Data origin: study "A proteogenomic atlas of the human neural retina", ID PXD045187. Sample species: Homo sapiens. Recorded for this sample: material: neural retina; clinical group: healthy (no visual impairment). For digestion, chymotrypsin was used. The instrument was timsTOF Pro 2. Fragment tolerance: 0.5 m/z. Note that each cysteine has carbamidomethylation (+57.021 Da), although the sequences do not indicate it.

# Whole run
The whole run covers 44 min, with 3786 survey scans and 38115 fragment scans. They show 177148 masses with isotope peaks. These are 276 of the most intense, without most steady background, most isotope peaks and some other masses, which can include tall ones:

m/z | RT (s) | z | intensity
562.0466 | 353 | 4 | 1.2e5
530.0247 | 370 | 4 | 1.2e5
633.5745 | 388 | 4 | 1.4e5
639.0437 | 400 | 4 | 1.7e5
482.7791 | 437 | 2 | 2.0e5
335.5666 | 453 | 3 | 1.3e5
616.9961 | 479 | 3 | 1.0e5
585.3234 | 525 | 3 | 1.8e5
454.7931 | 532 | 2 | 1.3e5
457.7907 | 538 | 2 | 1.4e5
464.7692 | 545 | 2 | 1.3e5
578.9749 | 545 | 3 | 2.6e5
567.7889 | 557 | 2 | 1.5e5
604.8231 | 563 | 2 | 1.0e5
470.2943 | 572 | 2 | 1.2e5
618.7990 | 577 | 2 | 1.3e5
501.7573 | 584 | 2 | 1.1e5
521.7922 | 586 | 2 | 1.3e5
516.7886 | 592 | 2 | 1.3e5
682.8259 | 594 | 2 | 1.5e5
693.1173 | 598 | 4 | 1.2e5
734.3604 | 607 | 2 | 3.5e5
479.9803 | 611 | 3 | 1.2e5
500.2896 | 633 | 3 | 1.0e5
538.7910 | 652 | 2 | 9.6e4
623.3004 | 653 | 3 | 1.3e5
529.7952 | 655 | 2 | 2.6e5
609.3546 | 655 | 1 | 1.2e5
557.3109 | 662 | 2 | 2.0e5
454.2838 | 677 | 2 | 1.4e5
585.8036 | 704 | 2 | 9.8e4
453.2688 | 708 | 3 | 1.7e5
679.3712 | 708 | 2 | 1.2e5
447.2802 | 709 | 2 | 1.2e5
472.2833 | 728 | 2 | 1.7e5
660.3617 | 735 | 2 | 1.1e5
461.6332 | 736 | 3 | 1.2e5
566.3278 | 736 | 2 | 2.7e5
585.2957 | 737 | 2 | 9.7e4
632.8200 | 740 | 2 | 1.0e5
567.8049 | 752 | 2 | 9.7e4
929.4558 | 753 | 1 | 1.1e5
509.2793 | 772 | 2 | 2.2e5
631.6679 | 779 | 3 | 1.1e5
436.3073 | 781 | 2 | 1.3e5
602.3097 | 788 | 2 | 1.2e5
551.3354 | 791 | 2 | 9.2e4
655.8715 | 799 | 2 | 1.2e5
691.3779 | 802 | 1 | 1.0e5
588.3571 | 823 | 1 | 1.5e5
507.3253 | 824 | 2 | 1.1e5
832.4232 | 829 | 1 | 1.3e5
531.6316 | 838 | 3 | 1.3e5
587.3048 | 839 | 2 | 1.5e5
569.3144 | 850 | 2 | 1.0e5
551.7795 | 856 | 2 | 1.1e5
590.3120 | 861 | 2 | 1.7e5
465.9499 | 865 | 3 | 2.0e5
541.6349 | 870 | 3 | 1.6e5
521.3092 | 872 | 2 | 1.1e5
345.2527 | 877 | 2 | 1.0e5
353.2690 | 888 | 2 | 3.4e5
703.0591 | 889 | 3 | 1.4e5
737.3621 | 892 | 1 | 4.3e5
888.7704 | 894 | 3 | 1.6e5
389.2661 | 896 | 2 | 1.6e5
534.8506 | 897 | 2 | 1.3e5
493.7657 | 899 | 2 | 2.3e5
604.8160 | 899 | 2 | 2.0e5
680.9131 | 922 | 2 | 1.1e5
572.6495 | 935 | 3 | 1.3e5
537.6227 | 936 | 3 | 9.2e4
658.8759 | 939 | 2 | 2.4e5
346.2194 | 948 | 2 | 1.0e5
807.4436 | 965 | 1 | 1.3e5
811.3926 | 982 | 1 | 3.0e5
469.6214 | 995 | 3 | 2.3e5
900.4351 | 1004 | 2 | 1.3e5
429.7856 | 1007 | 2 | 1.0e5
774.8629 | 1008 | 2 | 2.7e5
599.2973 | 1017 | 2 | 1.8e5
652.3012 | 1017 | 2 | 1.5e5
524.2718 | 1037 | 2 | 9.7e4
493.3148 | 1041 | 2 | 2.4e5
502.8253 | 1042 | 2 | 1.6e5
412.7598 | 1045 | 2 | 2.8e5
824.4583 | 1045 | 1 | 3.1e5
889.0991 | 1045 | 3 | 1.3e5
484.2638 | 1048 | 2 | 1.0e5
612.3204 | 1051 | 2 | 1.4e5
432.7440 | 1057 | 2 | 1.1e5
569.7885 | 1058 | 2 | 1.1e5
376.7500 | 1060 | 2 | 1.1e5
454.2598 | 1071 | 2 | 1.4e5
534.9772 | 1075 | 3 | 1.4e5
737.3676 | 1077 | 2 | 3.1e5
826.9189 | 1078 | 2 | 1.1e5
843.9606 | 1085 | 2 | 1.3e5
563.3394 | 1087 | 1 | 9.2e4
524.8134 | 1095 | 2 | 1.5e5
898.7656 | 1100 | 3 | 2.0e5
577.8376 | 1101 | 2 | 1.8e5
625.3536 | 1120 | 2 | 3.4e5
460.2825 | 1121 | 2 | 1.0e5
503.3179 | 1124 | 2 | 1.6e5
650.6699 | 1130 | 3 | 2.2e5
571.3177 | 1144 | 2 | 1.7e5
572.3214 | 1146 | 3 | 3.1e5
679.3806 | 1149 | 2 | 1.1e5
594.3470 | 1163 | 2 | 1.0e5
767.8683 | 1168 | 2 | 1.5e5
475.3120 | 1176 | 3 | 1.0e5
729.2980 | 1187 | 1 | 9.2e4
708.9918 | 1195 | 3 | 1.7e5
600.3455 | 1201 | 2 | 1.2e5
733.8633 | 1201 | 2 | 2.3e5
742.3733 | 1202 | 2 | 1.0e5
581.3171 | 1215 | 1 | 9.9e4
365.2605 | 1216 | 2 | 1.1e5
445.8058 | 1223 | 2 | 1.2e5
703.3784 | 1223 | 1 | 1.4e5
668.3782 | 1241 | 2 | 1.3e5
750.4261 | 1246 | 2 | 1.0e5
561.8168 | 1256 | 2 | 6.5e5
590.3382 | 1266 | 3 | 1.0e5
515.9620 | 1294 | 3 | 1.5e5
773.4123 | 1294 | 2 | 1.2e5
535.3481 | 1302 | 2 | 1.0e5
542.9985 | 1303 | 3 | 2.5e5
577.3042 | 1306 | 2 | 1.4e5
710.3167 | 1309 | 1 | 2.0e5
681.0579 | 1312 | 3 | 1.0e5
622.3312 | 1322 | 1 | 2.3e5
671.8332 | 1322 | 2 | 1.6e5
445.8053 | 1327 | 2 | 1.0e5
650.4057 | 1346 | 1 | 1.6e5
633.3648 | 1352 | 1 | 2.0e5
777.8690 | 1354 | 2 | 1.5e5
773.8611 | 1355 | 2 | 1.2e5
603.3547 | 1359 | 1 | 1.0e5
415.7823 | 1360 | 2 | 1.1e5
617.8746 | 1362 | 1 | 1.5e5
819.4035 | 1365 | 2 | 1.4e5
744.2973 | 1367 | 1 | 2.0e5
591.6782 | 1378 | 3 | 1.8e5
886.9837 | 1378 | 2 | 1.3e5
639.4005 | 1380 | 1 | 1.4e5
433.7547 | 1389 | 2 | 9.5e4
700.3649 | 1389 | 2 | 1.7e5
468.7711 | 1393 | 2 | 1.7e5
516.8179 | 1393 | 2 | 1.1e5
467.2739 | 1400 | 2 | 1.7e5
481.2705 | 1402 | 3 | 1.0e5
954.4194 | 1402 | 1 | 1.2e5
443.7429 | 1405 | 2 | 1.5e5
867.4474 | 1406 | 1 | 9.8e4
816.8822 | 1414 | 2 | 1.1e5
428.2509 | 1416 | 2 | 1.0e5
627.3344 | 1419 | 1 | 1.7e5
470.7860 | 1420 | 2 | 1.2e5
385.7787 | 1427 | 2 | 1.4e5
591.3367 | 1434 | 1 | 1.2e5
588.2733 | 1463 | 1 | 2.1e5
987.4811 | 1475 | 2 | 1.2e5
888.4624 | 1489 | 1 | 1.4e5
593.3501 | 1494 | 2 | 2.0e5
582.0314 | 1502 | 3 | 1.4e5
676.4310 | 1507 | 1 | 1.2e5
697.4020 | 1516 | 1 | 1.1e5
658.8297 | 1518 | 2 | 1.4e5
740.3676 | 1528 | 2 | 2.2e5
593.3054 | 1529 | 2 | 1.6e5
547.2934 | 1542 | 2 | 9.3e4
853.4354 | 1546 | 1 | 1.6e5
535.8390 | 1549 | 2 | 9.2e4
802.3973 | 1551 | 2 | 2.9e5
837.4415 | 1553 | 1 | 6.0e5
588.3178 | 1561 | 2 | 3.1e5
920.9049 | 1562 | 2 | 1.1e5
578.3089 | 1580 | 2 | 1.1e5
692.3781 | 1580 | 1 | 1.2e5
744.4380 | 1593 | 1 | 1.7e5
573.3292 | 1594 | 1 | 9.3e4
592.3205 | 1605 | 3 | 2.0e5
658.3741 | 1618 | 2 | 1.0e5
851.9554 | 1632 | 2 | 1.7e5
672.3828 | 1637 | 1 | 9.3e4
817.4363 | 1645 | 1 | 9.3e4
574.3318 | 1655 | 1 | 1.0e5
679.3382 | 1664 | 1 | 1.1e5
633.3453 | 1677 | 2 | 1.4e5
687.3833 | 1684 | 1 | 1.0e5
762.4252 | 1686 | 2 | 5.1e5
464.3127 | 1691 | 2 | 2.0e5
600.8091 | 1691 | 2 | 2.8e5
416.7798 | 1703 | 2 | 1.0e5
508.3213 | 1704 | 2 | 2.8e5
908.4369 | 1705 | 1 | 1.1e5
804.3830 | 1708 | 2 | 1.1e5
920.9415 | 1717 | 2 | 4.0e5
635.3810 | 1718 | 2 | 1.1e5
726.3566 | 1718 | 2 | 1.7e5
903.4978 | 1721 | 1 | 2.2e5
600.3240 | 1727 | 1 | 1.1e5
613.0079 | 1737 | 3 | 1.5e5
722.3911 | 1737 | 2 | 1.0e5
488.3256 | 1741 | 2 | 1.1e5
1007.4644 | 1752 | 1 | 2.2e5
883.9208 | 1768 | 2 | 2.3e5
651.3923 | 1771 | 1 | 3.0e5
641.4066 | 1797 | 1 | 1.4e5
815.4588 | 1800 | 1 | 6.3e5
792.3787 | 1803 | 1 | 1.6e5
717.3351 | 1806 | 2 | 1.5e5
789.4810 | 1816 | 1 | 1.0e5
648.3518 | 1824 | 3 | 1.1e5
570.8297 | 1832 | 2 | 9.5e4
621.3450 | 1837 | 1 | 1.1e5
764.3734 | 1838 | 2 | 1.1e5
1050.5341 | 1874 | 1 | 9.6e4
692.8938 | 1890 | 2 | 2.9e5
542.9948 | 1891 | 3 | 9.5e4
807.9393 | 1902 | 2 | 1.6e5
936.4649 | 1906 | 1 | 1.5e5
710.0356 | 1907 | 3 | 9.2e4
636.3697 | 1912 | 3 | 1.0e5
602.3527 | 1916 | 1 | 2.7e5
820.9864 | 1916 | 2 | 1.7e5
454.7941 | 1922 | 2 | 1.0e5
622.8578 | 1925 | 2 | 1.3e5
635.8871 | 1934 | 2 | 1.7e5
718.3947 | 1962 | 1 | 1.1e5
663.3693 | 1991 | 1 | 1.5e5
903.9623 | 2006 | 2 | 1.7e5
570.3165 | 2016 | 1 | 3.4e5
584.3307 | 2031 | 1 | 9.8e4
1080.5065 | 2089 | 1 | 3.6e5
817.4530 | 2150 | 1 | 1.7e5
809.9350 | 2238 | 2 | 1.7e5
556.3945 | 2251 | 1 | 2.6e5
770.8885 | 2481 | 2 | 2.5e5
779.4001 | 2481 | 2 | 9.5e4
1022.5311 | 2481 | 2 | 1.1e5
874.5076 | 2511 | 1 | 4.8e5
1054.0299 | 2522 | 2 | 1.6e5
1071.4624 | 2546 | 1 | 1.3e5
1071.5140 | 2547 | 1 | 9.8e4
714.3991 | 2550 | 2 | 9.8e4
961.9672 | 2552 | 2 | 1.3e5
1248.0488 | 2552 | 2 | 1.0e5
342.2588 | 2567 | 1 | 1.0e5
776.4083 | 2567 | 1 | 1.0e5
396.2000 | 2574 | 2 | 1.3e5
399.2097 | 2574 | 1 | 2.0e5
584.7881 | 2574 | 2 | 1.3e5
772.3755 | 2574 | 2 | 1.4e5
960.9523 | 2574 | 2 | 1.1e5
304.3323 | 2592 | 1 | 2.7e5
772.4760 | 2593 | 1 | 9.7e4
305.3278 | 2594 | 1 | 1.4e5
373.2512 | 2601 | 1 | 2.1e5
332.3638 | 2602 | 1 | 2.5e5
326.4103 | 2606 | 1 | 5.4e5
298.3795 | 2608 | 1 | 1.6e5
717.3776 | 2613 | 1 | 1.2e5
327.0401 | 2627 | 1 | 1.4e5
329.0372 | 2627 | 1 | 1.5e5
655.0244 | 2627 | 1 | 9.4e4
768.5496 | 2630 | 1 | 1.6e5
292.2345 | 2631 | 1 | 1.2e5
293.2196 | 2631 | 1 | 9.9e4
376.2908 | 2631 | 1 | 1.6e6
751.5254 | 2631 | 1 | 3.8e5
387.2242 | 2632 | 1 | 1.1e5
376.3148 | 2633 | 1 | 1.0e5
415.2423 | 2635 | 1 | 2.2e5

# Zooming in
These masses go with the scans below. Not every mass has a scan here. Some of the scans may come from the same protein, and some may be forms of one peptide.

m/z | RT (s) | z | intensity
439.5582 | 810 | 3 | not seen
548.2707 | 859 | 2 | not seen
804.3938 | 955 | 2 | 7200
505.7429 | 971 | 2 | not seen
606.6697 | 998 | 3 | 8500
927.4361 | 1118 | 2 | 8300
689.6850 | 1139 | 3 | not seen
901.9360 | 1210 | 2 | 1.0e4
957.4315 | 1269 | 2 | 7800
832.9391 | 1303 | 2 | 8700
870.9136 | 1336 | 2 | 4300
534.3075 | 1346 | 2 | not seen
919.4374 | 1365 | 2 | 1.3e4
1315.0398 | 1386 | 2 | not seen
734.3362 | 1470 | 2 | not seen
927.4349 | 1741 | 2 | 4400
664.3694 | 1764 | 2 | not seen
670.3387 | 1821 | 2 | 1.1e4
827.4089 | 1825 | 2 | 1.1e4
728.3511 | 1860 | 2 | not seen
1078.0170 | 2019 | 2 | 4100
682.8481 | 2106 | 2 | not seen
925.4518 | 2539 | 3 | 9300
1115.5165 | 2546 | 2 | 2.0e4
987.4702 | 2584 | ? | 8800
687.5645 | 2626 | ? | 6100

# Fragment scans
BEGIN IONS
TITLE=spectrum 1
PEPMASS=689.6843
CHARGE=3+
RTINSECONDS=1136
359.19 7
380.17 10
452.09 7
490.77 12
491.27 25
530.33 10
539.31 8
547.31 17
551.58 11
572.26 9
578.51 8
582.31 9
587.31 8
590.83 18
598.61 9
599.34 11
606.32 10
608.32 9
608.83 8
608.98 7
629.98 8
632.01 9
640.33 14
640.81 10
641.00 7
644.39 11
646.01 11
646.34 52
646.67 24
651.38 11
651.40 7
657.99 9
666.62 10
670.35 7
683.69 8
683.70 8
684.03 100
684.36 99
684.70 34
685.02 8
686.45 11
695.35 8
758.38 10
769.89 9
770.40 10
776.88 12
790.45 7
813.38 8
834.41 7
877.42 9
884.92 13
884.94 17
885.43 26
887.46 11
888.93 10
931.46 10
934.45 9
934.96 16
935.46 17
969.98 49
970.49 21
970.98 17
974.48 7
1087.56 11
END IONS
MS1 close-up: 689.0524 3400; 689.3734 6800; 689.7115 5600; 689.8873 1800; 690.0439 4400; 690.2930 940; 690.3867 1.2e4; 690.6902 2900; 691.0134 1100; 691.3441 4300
Likeliest peptide: KAVTEQGHELSNEERNLL
Posterior probability: 0.99
Interpreted peaks:
ion	m/z
y3	359.19
y11+++	452.09
b9++	490.77
b10++	547.31
b11++	590.83
y10++	608.83
y5	644.39
b17+++	646.34
precursor-H2O+++	684.03
y13++	769.89
b14++	776.88
y15++	885.43
y7	887.46
y16++	934.96
y17++	969.98
y8	974.48
y9	1087.56

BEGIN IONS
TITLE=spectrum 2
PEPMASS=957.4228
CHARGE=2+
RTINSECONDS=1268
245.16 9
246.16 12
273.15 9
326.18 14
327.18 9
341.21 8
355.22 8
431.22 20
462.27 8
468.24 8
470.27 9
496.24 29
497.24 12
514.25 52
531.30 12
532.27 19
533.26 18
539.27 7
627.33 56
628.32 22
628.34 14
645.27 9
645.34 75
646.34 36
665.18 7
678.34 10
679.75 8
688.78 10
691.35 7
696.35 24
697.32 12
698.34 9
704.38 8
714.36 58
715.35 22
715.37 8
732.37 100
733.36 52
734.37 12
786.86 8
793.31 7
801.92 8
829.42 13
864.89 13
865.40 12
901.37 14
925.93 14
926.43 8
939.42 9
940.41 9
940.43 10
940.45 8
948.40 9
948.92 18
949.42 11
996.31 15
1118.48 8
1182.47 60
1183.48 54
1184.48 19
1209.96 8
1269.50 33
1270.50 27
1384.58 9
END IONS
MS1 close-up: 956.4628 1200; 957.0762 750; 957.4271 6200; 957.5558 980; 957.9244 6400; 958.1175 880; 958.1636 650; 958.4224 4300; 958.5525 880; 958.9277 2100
Likeliest peptide: NASASTISPPSSM(ox)EEDKF
Posterior probability: 0.99
Interpreted peaks:
ion	m/z
a3	245.16
b3	273.15
b4-H2O	326.18
b5	431.22
b6-H2O	514.25
b6	532.27
b7-H2O	627.33
b7	645.34
b7 isotope	646.34
a8	704.38
b8-H2O	714.36
b8	732.37
b8 isotope	733.36
b9	829.42
y16++	864.89
y7	901.37
b10	926.43
precursor-H2O++	948.40
y10	1182.47
y10 isotope	1183.48
y11	1269.50
y11 isotope	1270.50

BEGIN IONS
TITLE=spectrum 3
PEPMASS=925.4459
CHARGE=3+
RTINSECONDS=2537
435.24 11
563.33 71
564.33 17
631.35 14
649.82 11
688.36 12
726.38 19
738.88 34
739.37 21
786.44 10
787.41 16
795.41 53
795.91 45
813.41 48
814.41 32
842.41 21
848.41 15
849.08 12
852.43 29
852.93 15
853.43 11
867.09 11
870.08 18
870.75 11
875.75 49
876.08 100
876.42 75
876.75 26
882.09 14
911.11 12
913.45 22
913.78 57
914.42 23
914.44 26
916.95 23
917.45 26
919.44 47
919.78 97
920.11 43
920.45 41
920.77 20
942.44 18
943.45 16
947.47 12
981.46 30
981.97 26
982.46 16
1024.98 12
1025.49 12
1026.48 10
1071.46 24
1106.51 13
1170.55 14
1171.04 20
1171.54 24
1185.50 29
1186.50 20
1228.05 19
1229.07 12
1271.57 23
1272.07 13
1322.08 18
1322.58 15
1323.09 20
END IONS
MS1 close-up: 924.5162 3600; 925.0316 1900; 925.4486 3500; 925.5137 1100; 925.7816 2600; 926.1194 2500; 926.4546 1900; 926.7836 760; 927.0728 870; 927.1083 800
Likeliest peptide: AKTAFDEAIAELDTLNEESYKDSTL
Posterior probability: 0.99
Interpreted peaks:
ion	m/z
y4	435.24
y5	563.33
y5 isotope	564.33
y11++	649.82
b13++	688.36
y6	726.38
b14++	738.88
b15++	795.41
y7	813.41
b16++	852.43
y16++	914.44
b17++	916.95
precursor-H2O+++	919.78
y8	942.44
b9	947.47
b18++	981.46
b19++	1024.98
y9	1071.46
b20++	1106.51
b21++	1171.04
y10	1185.50
y10 isotope	1186.50
b22++	1228.05
b23++	1271.57
b24++	1322.08

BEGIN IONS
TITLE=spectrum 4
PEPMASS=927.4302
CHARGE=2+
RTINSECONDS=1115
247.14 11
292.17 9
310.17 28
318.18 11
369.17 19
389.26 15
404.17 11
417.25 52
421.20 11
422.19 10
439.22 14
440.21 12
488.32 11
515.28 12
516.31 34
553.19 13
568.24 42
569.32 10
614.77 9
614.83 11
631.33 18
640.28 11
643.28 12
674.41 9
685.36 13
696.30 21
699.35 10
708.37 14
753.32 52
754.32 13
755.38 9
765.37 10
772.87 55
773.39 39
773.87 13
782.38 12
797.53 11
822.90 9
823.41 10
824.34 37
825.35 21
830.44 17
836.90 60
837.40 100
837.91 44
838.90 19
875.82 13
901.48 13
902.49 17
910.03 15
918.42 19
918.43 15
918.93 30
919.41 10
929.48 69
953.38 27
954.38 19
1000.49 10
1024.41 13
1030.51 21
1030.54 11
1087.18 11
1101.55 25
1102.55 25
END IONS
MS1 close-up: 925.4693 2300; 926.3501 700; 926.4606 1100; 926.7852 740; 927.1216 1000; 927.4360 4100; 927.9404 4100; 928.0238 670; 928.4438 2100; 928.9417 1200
Likeliest peptide: VM(ox)AVVDKAAEAGGAEEQY
Posterior probability: 0.99
Interpreted peaks:
ion	m/z
b2	247.14
y2-H2O	292.17
y2	310.17
b3	318.18
a4	389.26
b4	417.25
y3-H2O	421.20
y3	439.22
a5	488.32
b5	516.31
y4	568.24
y4 isotope	569.32
b6	631.33
y6	696.30
y7	753.32
y7 isotope	754.32
b16++	772.87
y8	824.34
y8 isotope	825.35
b8	830.44
b17++	836.90
b9	901.48
precursor-H2O++	918.42
y9	953.38
y9 isotope	954.38
y10	1024.41
b10	1030.51
b11	1101.55

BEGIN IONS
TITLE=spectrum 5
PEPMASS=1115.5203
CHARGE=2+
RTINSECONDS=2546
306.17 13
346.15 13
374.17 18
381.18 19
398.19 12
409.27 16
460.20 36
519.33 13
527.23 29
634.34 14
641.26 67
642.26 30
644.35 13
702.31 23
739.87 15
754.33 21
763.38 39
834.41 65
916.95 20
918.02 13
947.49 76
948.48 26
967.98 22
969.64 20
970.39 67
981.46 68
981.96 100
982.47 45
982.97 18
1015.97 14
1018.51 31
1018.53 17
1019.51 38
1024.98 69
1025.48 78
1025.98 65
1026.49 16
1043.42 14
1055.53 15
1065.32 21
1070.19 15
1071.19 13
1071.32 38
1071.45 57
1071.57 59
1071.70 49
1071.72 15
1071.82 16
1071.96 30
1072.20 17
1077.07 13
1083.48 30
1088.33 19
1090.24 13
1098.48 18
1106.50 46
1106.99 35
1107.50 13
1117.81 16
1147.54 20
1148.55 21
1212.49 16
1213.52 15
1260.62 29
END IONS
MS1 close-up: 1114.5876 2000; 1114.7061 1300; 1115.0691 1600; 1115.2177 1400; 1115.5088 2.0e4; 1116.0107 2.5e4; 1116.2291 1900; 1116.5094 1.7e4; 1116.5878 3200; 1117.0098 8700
Compared with scan 3, the neutral mass is about 544.29 Da lighter. Shared peaks include that scan's b9, b17++, b18++ and b19++. Moved by the same mass: that scan's y8 to 398.19 (y3 here), y9 to 527.23 (y4 here), y10 to 641.26 (y5 here).
Likeliest peptide: AKTAFDEAIAELDTLNEESY
Posterior probability: 0.99
Interpreted peaks:
ion	m/z
y3-NH3	381.18
y3	398.19
b5	519.33
y4	527.23
b6	634.34
y5	641.26
y5 isotope	642.26
y6	754.33
b7	763.38
b8	834.41
b17++	916.95
b9	947.49
b9 isotope	948.48
y8	970.39
b18++	981.46
b10	1018.51
b19++	1024.98
y9	1083.48
precursor-H2O++	1106.50
b11	1147.54
y10	1212.49
y10 isotope	1213.52
b12	1260.62

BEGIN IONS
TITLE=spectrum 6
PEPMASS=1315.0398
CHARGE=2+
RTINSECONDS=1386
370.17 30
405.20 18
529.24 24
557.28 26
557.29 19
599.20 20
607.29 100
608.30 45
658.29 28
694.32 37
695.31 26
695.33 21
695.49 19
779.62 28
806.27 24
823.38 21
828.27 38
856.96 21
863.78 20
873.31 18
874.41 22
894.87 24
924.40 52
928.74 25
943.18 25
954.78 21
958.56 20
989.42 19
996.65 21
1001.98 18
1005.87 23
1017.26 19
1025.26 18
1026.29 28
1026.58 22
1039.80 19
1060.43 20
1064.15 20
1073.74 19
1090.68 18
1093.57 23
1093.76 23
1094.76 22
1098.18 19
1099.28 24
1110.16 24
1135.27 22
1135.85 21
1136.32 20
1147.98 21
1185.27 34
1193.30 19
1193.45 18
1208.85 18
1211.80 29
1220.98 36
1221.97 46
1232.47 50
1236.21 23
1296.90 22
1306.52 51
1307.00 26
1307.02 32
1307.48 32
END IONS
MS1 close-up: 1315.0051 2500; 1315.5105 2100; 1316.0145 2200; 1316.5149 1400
Likeliest peptide: STPRDVMSDETNNEETESPSQEF
Posterior probability: 0.99
Interpreted peaks:
ion	m/z
y3-H2O	405.20
a5	529.24
b5	557.28
y5	607.29
y5 isotope	608.30
y6	694.32
y7-NH3	806.27
y7	823.38
b8	874.41
y8	924.40
b9	989.42
y21++	1220.98
b22++	1232.47
precursor-H2O++	1306.52
precursor-NH3++	1307.02

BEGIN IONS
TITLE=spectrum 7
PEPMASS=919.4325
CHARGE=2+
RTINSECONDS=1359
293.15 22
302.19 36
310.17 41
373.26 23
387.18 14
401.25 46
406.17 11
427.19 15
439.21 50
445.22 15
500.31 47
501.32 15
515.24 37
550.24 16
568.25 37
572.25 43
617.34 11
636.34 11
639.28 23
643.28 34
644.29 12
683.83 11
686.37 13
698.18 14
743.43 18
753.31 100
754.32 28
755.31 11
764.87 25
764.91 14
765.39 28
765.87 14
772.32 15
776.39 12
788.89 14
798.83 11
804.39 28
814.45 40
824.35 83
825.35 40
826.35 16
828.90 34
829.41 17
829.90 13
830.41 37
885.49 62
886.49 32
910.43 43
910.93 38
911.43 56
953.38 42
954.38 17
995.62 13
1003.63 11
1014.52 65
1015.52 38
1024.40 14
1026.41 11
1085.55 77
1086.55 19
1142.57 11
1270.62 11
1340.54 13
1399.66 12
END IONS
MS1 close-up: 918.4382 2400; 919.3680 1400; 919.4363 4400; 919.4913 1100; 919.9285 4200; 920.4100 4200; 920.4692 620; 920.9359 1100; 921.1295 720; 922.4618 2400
Compared with scan 4, the neutral mass is about 16.00 Da lighter. The peaks in common include scan 4's y2, y3, y4, y7, y8, y9 and y10. Moved by the same mass: scan 4's b3 to 302.19, b4 to 401.25, b5 to 500.31, b8 to 814.45, b9 to 885.49.
Likeliest peptide: VMAVVDKAAEAGGAEEQY
Posterior probability: 0.99
Interpreted peaks:
ion	m/z
y2-NH3	293.15
b3	302.19
y2	310.17
a4	373.26
b4	401.25
y3	439.21
b5	500.31
b5 isotope	501.32
y4-H2O	550.24
y4	568.25
y5	639.28
b7	743.43
y7	753.31
y7 isotope	754.32
b16++	764.87
y16++	804.39
b8	814.45
y8	824.35
y8 isotope	825.35
b17++	828.90
b9	885.49
b9 isotope	886.49
precursor-H2O++	910.43
y9	953.38
y9 isotope	954.38
b10	1014.52
b10 isotope	1015.52
y10	1024.40
b11	1085.55
b11 isotope	1086.55
b12	1142.57
b14	1270.62
b15	1399.66

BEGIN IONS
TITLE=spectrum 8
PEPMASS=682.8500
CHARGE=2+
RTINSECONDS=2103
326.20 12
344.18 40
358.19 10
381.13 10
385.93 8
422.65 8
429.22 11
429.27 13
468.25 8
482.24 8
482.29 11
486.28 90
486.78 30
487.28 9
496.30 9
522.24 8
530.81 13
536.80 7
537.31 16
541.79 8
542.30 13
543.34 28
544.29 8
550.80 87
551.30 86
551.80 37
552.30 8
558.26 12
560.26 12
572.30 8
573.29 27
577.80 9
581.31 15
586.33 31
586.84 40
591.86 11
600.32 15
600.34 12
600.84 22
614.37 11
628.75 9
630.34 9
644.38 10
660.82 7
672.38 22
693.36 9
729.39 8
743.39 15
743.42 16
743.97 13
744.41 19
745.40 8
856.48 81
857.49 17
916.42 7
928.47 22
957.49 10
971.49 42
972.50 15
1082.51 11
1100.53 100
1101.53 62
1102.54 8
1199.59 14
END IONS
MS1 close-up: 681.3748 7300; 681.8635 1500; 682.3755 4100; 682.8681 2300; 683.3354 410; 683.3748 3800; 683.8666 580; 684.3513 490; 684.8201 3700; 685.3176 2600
Likeliest peptide: TAKELEALDEVF
Posterior probability: 0.99
Interpreted peaks:
ion	m/z
b9++	486.28
b5	543.34
b5 isotope	544.29
b10++	550.80
a6	644.38
b6	672.38
y6	693.36
b7	743.42
b8	856.48
b8 isotope	857.49
b9	971.49
b9 isotope	972.50
b10-H2O	1082.51
b10	1100.53
b10 isotope	1101.53
b11	1199.59

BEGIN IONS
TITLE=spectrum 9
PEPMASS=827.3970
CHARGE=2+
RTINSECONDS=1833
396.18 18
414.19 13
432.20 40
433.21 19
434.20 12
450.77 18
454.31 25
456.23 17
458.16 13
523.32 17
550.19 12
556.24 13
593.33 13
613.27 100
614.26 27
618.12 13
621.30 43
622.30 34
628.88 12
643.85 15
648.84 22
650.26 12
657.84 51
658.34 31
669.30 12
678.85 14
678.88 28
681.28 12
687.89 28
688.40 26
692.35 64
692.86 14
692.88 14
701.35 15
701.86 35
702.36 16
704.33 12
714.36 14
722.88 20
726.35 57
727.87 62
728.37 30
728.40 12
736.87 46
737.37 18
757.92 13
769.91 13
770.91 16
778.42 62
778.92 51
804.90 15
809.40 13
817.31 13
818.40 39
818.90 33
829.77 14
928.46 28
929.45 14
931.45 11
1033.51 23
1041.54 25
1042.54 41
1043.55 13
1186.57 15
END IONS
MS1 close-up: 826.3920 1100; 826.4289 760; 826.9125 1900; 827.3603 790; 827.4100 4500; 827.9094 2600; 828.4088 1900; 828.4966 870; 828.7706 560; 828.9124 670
Likeliest peptide: SPLRS(ph)PPLIGSESAY
Posterior probability: 0.90
Next best: S(ph)PLRSPPLIGSESAY 0.10
These differ only in where the modification sits.
Interpreted peaks (best match):
ion	m/z
b4	454.31
b5-H3PO4	523.32
y5	556.24
a5	593.33
y6	613.27
y6 isotope	614.26
b5	621.30
b12++	657.84
y12++	678.88
b14-H3PO4++	687.89
b6-NH3	701.35
y7	726.35
b14++	736.87
precursor-H3PO4++	778.42
precursor-H2O++	818.40
b8	928.46
b8 isotope	929.45
y10	1033.51
b9	1041.54

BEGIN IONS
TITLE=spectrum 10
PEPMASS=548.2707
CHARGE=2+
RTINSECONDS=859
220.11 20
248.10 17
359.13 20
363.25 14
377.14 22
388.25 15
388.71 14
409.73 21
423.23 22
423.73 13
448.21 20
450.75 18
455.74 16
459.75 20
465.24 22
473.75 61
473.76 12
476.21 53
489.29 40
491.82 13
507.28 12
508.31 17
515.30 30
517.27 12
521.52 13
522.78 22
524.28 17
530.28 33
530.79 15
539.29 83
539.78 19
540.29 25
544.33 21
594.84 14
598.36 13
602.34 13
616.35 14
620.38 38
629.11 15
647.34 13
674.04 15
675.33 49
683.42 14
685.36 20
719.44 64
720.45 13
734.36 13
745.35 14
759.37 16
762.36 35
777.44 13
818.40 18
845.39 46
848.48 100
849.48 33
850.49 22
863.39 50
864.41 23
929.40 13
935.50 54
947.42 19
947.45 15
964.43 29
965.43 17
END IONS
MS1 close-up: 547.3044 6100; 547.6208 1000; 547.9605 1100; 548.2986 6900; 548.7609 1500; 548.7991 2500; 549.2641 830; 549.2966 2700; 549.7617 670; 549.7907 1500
Likeliest peptide: CSEVKASTTL
Posterior probability: 0.99
Interpreted peaks:
ion	m/z
a2	220.11
b2	248.10
b3-H2O	359.13
b3	377.14
a4	448.21
b4	476.21
precursor-H2O++	539.29
y6-H2O	602.34
y6	620.38
b6	675.33
y7	719.44
y7 isotope	720.45
b7-NH3	745.35
b7	762.36
b8-H2O	845.39
y8	848.48
y8 isotope	849.48
b8	863.39
b8 isotope	864.41
y9	935.50
b9-NH3	947.42
b9	964.43
b9 isotope	965.43

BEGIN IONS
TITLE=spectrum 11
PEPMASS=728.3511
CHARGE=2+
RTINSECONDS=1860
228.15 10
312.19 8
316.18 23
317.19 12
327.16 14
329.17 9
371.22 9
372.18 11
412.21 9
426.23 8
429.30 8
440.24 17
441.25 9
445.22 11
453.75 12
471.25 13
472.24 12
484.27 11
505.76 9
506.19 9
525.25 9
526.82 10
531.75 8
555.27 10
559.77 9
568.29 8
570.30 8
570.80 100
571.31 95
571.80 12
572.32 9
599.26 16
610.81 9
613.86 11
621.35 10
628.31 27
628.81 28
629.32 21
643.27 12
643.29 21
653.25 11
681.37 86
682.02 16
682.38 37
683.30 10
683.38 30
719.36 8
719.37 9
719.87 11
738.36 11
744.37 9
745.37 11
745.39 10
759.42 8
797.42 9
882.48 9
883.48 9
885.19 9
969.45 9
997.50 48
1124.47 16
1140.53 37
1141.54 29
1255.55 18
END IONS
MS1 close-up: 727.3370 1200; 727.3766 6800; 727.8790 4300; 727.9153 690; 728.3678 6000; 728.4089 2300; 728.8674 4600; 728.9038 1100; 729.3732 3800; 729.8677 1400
Likeliest peptide: SLDPADLTHDTTGL
Posterior probability: 0.99
Interpreted peaks:
ion	m/z
b3	316.18
y8++	429.30
b5	484.27
y5	506.19
y11++	570.80
b6	599.26
y12++	628.31
y6	643.29
precursor-H2O++	719.37
y7	744.37
y11	1140.53
y11 isotope	1141.54
y12	1255.55

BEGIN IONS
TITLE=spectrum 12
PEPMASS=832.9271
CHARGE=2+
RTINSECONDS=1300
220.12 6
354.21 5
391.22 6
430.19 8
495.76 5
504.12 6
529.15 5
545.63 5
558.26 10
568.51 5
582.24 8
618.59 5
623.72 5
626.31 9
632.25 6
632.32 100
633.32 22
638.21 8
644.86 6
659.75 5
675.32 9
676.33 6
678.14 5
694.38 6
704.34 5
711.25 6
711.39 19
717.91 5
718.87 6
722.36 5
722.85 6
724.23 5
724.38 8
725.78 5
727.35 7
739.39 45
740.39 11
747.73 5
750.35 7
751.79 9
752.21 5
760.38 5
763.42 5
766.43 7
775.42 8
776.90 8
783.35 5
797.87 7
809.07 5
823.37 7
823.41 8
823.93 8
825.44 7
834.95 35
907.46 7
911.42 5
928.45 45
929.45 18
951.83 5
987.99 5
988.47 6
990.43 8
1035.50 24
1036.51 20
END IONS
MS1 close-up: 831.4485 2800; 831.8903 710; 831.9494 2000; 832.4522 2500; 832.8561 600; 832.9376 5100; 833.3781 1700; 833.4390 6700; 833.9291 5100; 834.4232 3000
Likeliest peptide: no confident match

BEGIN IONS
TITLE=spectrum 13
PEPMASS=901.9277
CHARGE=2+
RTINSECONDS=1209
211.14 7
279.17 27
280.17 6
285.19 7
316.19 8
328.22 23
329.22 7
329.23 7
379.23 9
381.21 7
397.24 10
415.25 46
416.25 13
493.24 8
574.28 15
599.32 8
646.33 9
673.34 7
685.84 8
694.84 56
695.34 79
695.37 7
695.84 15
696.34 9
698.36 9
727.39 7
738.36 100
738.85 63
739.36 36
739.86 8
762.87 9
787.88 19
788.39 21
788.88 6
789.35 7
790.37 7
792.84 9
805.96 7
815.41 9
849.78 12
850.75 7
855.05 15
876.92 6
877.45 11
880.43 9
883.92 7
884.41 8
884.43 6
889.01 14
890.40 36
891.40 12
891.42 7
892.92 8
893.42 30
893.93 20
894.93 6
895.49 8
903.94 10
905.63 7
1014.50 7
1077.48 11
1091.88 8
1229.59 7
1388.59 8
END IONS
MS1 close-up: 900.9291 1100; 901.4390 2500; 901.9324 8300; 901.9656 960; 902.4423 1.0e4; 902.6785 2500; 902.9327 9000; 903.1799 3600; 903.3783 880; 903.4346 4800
Likeliest peptide: EVVSPSQSVTGSAGHTPY
Posterior probability: 0.99
Interpreted peaks:
ion	m/z
b2-H2O	211.14
y2	279.17
b3	328.22
b4-H2O	397.24
b4	415.25
b4 isotope	416.25
y5	574.28
b6	599.32
y13++	646.33
y14-H2O++	685.84
y14++	694.84
b7	727.39
y15++	738.36
b16++	762.87
y16++	787.88
y8	789.35
y9	890.40
y9 isotope	891.40
precursor-H2O++	893.42
b9-H2O	895.49
b10	1014.50
b13	1229.59
y14	1388.59

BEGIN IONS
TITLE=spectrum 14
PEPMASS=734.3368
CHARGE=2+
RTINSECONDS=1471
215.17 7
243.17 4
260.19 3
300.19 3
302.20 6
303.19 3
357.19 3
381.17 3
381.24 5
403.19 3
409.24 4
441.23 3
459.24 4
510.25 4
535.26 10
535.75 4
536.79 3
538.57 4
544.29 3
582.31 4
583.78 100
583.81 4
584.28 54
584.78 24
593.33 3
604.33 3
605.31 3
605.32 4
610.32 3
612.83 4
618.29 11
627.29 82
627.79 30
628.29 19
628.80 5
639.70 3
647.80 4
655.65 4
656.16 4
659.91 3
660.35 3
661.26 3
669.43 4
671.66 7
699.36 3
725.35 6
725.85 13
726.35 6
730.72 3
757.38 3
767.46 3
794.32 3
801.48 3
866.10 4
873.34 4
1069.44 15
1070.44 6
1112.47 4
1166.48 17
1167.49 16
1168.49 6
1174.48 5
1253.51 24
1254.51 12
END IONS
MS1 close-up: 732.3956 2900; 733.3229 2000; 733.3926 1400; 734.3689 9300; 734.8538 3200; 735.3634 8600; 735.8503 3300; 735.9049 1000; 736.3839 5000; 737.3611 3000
Likeliest peptide: TISPPSSMEEDKF
Posterior probability: 0.99
Interpreted peaks:
ion	m/z
b2	215.17
b3	302.20
b4-H2O	381.24
y3	409.24
y9++	535.26
y10++	583.78
y11-H2O++	618.29
y11++	627.29
precursor-H2O++	725.35
b8	801.48
y9	1069.44
y9 isotope	1070.44
y10	1166.48
b11	1174.48
y11	1253.51
y11 isotope	1254.51

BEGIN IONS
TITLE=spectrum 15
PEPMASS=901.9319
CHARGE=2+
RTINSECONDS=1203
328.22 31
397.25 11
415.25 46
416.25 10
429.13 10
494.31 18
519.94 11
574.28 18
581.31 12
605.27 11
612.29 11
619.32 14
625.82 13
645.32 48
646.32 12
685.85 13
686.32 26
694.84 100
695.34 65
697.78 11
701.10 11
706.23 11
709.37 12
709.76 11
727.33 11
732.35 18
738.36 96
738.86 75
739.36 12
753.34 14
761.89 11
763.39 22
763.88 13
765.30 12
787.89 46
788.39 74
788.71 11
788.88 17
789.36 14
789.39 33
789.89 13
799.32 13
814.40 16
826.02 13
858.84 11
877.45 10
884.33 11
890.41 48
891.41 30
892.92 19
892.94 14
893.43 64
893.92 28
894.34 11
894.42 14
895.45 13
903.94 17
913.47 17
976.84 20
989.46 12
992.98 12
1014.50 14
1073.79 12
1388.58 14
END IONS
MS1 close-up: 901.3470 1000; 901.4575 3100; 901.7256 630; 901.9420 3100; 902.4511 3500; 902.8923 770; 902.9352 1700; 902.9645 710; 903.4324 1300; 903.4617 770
Same precursor as scan 13 and at about the same time. The peaks in common include that scan's b10, y5, y8, y9, y14, y14++, y15++ and y16++.
Likeliest peptide: EVVSPSQSVTGSAGHTPY
Posterior probability: 0.99
Interpreted peaks:
ion	m/z
b3	328.22
b4-H2O	397.25
b4	415.25
b4 isotope	416.25
b5-H2O	494.31
y5	574.28
b6-H2O	581.31
y6	645.32
y14++	694.84
b7-H2O	709.37
b7	727.33
y7	732.35
y15++	738.36
y16++	787.89
y8	789.39
b8	814.40
y9	890.41
y9 isotope	891.41
precursor-H2O++	892.92
b9	913.47
y10	989.46
b10	1014.50
y14	1388.58

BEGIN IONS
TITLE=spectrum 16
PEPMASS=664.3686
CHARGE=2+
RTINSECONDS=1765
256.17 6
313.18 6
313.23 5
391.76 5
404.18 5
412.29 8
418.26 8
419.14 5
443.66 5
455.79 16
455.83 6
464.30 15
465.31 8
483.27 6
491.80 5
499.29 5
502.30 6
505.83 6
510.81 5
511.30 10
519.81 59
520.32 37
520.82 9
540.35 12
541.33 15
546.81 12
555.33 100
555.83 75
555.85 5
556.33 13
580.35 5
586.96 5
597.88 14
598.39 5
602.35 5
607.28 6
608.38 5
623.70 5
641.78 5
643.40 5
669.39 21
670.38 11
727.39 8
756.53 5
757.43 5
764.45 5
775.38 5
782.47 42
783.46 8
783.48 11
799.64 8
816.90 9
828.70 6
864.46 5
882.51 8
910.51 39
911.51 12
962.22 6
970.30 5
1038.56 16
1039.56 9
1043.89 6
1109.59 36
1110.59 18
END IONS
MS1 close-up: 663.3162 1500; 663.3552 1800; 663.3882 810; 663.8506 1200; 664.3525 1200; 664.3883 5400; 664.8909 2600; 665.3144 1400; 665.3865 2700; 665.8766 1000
Likeliest peptide: RGVVQELQQAIS
Posterior probability: 0.99
Interpreted peaks:
ion	m/z
b3	313.18
b4	412.29
y4	418.26
b8++	455.79
b9++	519.81
b5	540.35
b10++	555.33
b6	669.39
b6 isotope	670.38
b7-H2O	764.45
b7	782.47
b7 isotope	783.46
a8	882.51
b8	910.51
b8 isotope	911.51
b9	1038.56
b9 isotope	1039.56
b10	1109.59
b10 isotope	1110.59

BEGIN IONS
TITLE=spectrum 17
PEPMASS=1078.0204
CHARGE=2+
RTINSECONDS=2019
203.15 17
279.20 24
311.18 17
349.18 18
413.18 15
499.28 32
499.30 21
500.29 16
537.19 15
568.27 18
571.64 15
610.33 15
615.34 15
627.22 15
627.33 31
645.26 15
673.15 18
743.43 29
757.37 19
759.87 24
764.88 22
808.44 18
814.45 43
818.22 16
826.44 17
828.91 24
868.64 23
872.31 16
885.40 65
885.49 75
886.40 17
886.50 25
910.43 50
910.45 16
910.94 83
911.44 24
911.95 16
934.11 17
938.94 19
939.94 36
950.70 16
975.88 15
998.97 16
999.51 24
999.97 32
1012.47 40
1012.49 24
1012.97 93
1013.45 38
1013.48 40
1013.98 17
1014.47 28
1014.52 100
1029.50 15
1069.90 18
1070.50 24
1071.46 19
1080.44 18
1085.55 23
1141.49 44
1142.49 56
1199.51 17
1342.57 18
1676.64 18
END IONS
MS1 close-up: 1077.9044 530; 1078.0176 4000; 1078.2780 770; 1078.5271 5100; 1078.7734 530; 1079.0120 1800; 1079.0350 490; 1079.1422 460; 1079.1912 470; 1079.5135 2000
Compared with scan 7, the neutral mass is about 317.18 Da heavier. The peaks in common include that scan's b5, b7, b8, b10, b11, b12 and b16++. Moved by the same mass: scan 7's y2 to 627.33 (y5 here), y4 to 885.40 (y7 here), y7 to 1070.50 (y10 here), y8 to 1141.49 (y11 here).
Likeliest peptide: VMAVVDKAAEAGGAEEQYGFL
Posterior probability: 0.99
Interpreted peaks:
ion	m/z
a2	203.15
y2	279.20
y4	499.28
b5	500.29
y5-NH3	610.33
b6	615.34
y5	627.33
b7	743.43
b16++	764.88
b8	814.45
y7	885.40
b18++	910.43
b19++	938.94
b20++	1012.97
y9	1013.48
b10	1014.52
y10	1070.50
y10 isotope	1071.46
b11	1085.55
y11	1141.49
b12	1142.49
b13	1199.51

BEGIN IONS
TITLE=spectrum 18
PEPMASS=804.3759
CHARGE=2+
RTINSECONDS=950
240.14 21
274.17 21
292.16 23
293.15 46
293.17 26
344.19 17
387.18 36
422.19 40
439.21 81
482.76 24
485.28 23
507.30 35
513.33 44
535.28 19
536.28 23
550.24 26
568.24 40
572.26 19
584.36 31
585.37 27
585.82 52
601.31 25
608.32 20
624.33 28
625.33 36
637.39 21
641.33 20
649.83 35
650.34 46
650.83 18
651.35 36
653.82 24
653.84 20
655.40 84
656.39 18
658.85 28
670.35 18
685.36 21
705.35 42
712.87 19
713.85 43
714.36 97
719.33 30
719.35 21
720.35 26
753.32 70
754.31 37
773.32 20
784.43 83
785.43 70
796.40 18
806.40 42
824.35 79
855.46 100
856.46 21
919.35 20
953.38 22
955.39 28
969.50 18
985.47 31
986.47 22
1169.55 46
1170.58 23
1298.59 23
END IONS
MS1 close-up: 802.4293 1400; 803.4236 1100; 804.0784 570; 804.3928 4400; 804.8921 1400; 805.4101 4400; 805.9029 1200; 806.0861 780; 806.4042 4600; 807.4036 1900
Relative to scan 7, the neutral mass is about 230.11 Da lighter. Recurring here: scan 7's y3, y4, y7, y8 and y9. Moved by the same mass: scan 7's b7 to 513.33 (b5 here), b8 to 584.36 (b6 here), b9 to 655.40 (b7 here), b10 to 784.43 (b8 here), b11 to 855.46 (b9 here).
Likeliest peptide: AVVDKAAEAGGAEEQY
Posterior probability: 0.99
Interpreted peaks:
ion	m/z
y2-H2O	292.16
y2-NH3	293.17
y3	439.21
a5	485.28
b5	513.33
y4-H2O	550.24
y4	568.24
b6	584.36
b7-H2O	637.39
b14++	649.83
b7	655.40
b7 isotope	656.39
b15++	713.85
y14++	719.33
y7	753.32
y7 isotope	754.31
b8	784.43
y8	824.35
b9	855.46
b9 isotope	856.46
y9	953.38
b11	969.50
b13	1169.55
b13 isotope	1170.58
b14	1298.59

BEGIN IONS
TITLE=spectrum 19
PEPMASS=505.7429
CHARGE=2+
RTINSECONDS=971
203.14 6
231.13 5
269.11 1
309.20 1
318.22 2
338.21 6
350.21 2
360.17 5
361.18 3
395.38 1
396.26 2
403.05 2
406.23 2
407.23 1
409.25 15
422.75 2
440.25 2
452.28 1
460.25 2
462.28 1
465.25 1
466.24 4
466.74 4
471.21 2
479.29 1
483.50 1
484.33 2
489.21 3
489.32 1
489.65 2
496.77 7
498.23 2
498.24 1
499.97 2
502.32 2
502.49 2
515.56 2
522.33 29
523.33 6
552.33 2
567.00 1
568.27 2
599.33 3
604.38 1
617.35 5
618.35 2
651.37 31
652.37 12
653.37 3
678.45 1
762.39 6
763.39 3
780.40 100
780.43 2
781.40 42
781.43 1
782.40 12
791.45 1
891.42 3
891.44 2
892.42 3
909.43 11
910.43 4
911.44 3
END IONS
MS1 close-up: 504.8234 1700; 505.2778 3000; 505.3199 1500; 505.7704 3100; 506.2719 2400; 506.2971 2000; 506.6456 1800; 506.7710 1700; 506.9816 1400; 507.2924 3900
Likeliest peptide: TEEELARY
Posterior probability: 0.98
Interpreted peaks:
ion	m/z
a2	203.14
b2	231.13
y2	338.21
b3	360.17
y3	409.25
b4	489.21
precursor-H2O++	496.77
y4	522.33
y4 isotope	523.33
y5	651.37
y5 isotope	652.37
y6-H2O	762.39
y6	780.40
y7-H2O	891.42
y7	909.43
y7 isotope	910.43

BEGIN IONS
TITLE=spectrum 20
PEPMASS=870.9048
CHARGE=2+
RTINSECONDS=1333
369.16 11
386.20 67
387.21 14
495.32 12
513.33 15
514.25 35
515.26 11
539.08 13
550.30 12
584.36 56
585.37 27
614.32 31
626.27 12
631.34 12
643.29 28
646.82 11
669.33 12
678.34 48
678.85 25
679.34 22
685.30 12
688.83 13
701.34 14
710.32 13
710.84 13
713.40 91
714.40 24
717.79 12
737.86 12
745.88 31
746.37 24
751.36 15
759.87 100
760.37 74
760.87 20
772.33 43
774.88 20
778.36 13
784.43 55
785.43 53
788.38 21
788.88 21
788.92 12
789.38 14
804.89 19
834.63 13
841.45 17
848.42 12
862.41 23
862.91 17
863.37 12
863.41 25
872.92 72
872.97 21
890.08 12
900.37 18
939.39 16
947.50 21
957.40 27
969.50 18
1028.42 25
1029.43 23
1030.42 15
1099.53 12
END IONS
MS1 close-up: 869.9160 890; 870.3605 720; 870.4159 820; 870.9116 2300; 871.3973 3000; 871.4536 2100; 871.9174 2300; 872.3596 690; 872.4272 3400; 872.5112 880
Likeliest peptide: VVDKAAEAGGAEEQYGF
Posterior probability: 0.99
Interpreted peaks:
ion	m/z
y3	386.20
y3 isotope	387.21
b5-H2O	495.32
b5	513.33
y4	514.25
y4 isotope	515.26
b6	584.36
b6 isotope	585.37
b13++	614.32
y5-NH3	626.27
y5	643.29
b14++	678.34
b7	713.40
b7 isotope	714.40
b15++	759.87
y6	772.33
b8	784.43
b9	841.45
y8	900.37
y9-H2O	939.39
y9	957.40
b11	969.50
y10	1028.42

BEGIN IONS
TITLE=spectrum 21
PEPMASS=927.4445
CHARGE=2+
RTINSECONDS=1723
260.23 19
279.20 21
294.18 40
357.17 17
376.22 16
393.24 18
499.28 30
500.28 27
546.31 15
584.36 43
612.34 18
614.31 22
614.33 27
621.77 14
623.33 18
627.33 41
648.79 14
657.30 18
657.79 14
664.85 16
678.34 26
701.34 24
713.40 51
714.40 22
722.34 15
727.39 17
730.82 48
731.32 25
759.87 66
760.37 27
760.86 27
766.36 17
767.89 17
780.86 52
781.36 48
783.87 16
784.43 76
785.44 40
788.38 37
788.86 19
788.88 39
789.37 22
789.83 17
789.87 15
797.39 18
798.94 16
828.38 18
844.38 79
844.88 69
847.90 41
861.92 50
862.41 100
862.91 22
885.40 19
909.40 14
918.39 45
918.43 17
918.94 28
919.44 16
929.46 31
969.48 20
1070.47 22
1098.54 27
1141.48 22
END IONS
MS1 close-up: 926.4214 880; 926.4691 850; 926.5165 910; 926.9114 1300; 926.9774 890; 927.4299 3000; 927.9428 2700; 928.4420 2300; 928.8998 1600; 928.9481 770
Relative to scan 20, this peptide measures about 113.08 Da heavier. Shared peaks include that scan's b6, b7, b8, b11 and b15++. Shifted by that mass: scan 20's y3 to 499.28 (y4 here), y4 to 627.33 (y5 here), y6 to 885.40 (y7 here), y9 to 1070.47 (y10 here), y10 to 1141.48 (y11 here).
Likeliest peptide: VVDKAAEAGGAEEQYGFL
Posterior probability: 0.99
Interpreted peaks:
ion	m/z
y2	279.20
y4	499.28
b6	584.36
y5	627.33
b7	713.40
b7 isotope	714.40
b15++	759.87
b8-H2O	766.36
b8	784.43
b8 isotope	785.44
b16++	788.38
y16++	828.38
b17++	861.92
y7	885.40
precursor-H2O++	918.39
b11	969.48
y10	1070.47
b12	1098.54
y11	1141.48

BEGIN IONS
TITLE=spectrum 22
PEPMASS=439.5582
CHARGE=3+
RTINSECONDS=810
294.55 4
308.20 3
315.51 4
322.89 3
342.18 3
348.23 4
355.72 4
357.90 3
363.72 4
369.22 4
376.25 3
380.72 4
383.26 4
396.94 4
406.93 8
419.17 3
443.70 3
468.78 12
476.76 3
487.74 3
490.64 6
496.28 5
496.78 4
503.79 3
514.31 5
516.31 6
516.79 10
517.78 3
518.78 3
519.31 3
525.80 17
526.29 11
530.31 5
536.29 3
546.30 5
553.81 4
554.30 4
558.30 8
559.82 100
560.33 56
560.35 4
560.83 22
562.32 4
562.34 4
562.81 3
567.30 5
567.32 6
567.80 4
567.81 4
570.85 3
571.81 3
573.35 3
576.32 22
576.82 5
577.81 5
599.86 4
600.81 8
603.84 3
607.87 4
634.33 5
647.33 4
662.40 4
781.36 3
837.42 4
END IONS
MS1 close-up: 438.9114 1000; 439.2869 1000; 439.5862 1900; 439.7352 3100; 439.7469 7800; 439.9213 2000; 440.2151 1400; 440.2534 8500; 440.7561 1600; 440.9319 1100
Likeliest peptide: unknown

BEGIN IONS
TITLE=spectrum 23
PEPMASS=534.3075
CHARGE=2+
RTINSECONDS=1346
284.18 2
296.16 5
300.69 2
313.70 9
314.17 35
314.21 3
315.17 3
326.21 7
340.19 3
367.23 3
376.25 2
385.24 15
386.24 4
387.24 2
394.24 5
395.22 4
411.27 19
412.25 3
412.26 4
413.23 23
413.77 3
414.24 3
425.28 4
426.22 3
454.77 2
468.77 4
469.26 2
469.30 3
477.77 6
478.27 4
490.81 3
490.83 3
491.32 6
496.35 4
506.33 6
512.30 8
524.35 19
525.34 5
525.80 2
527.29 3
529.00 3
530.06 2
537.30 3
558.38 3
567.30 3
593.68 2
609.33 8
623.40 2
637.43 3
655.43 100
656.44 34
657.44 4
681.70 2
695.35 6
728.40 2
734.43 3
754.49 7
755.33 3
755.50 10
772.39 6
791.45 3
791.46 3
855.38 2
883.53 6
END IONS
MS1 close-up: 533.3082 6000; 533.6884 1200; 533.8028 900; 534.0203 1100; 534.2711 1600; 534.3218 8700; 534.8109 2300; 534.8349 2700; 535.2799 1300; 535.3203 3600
Likeliest peptide: SPEVPGQKIL
Posterior probability: 0.99
Interpreted peaks:
ion	m/z
b3-H2O	296.16
b3	314.17
a4	385.24
b4	413.23
y5	558.38
b6	567.30
y6	655.43
y6 isotope	656.44
b7	695.35
y7	754.49
y7 isotope	755.33
y8	883.53

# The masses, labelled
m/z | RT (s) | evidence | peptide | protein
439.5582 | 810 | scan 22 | not assigned | -
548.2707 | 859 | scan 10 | CSEVKASTTL | MAP1B
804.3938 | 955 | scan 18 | AVVDKAAEAGGAEEQY | MAP1B
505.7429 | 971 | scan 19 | TEEELARY | NENF
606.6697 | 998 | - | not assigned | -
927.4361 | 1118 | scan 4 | VM(ox)AVVDKAAEAGGAEEQY | MAP1B
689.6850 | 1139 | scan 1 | KAVTEQGHELSNEERNLL | YWHAB
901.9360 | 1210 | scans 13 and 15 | EVVSPSQSVTGSAGHTPY | MAP1B
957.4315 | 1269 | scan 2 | NASASTISPPSSM(ox)EEDKF | MAP1B
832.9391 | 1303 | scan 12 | not assigned | -
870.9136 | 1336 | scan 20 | VVDKAAEAGGAEEQYGF | MAP1B
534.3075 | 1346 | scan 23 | SPEVPGQKIL | MAP1B
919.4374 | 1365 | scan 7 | VMAVVDKAAEAGGAEEQY | MAP1B
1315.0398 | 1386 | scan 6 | STPRDVMSDETNNEETESPSQEF | MAP1B
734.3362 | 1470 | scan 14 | TISPPSSMEEDKF | MAP1B
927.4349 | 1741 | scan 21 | VVDKAAEAGGAEEQYGFL | MAP1B
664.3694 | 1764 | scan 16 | RGVVQELQQAIS | EEF1D
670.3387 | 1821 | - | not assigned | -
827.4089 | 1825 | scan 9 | SPLRS(ph)PPLIGSESAY (site uncertain) | MAP1B
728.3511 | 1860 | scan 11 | SLDPADLTHDTTGL | NENF
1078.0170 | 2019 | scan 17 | VMAVVDKAAEAGGAEEQYGFL | MAP1B
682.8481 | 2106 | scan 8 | TAKELEALDEVF | NENF
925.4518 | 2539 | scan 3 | AKTAFDEAIAELDTLNEESYKDSTL | YWHAB
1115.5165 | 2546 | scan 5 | AKTAFDEAIAELDTLNEESY | YWHAB
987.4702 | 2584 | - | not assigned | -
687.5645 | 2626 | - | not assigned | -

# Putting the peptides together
- Scans 1, 3 and 5: 3 peptides of 14-3-3 protein beta/alpha (YWHAB, P31946). These scans cover residues 29-46 and 194-218 of its 246 residues.
- Scans 2, 4, 6, 7, 9, 10, 13, 14, 15, 17, 18, 20, 21 and 23: 12 peptides of Microtubule-associated protein 1B (MAP1B, P46821). These scans cover residues 91-100, 1045-1065, 1137-1159, 1201-1218, 1228-1237, 1319-1336 and 1396-1410 of its 2468 residues.
- Scans 8, 11 and 19: 3 peptides of Neudesin (NENF, Q9UMX5). These scans cover residues 48-55 and 104-129 of its 172 residues.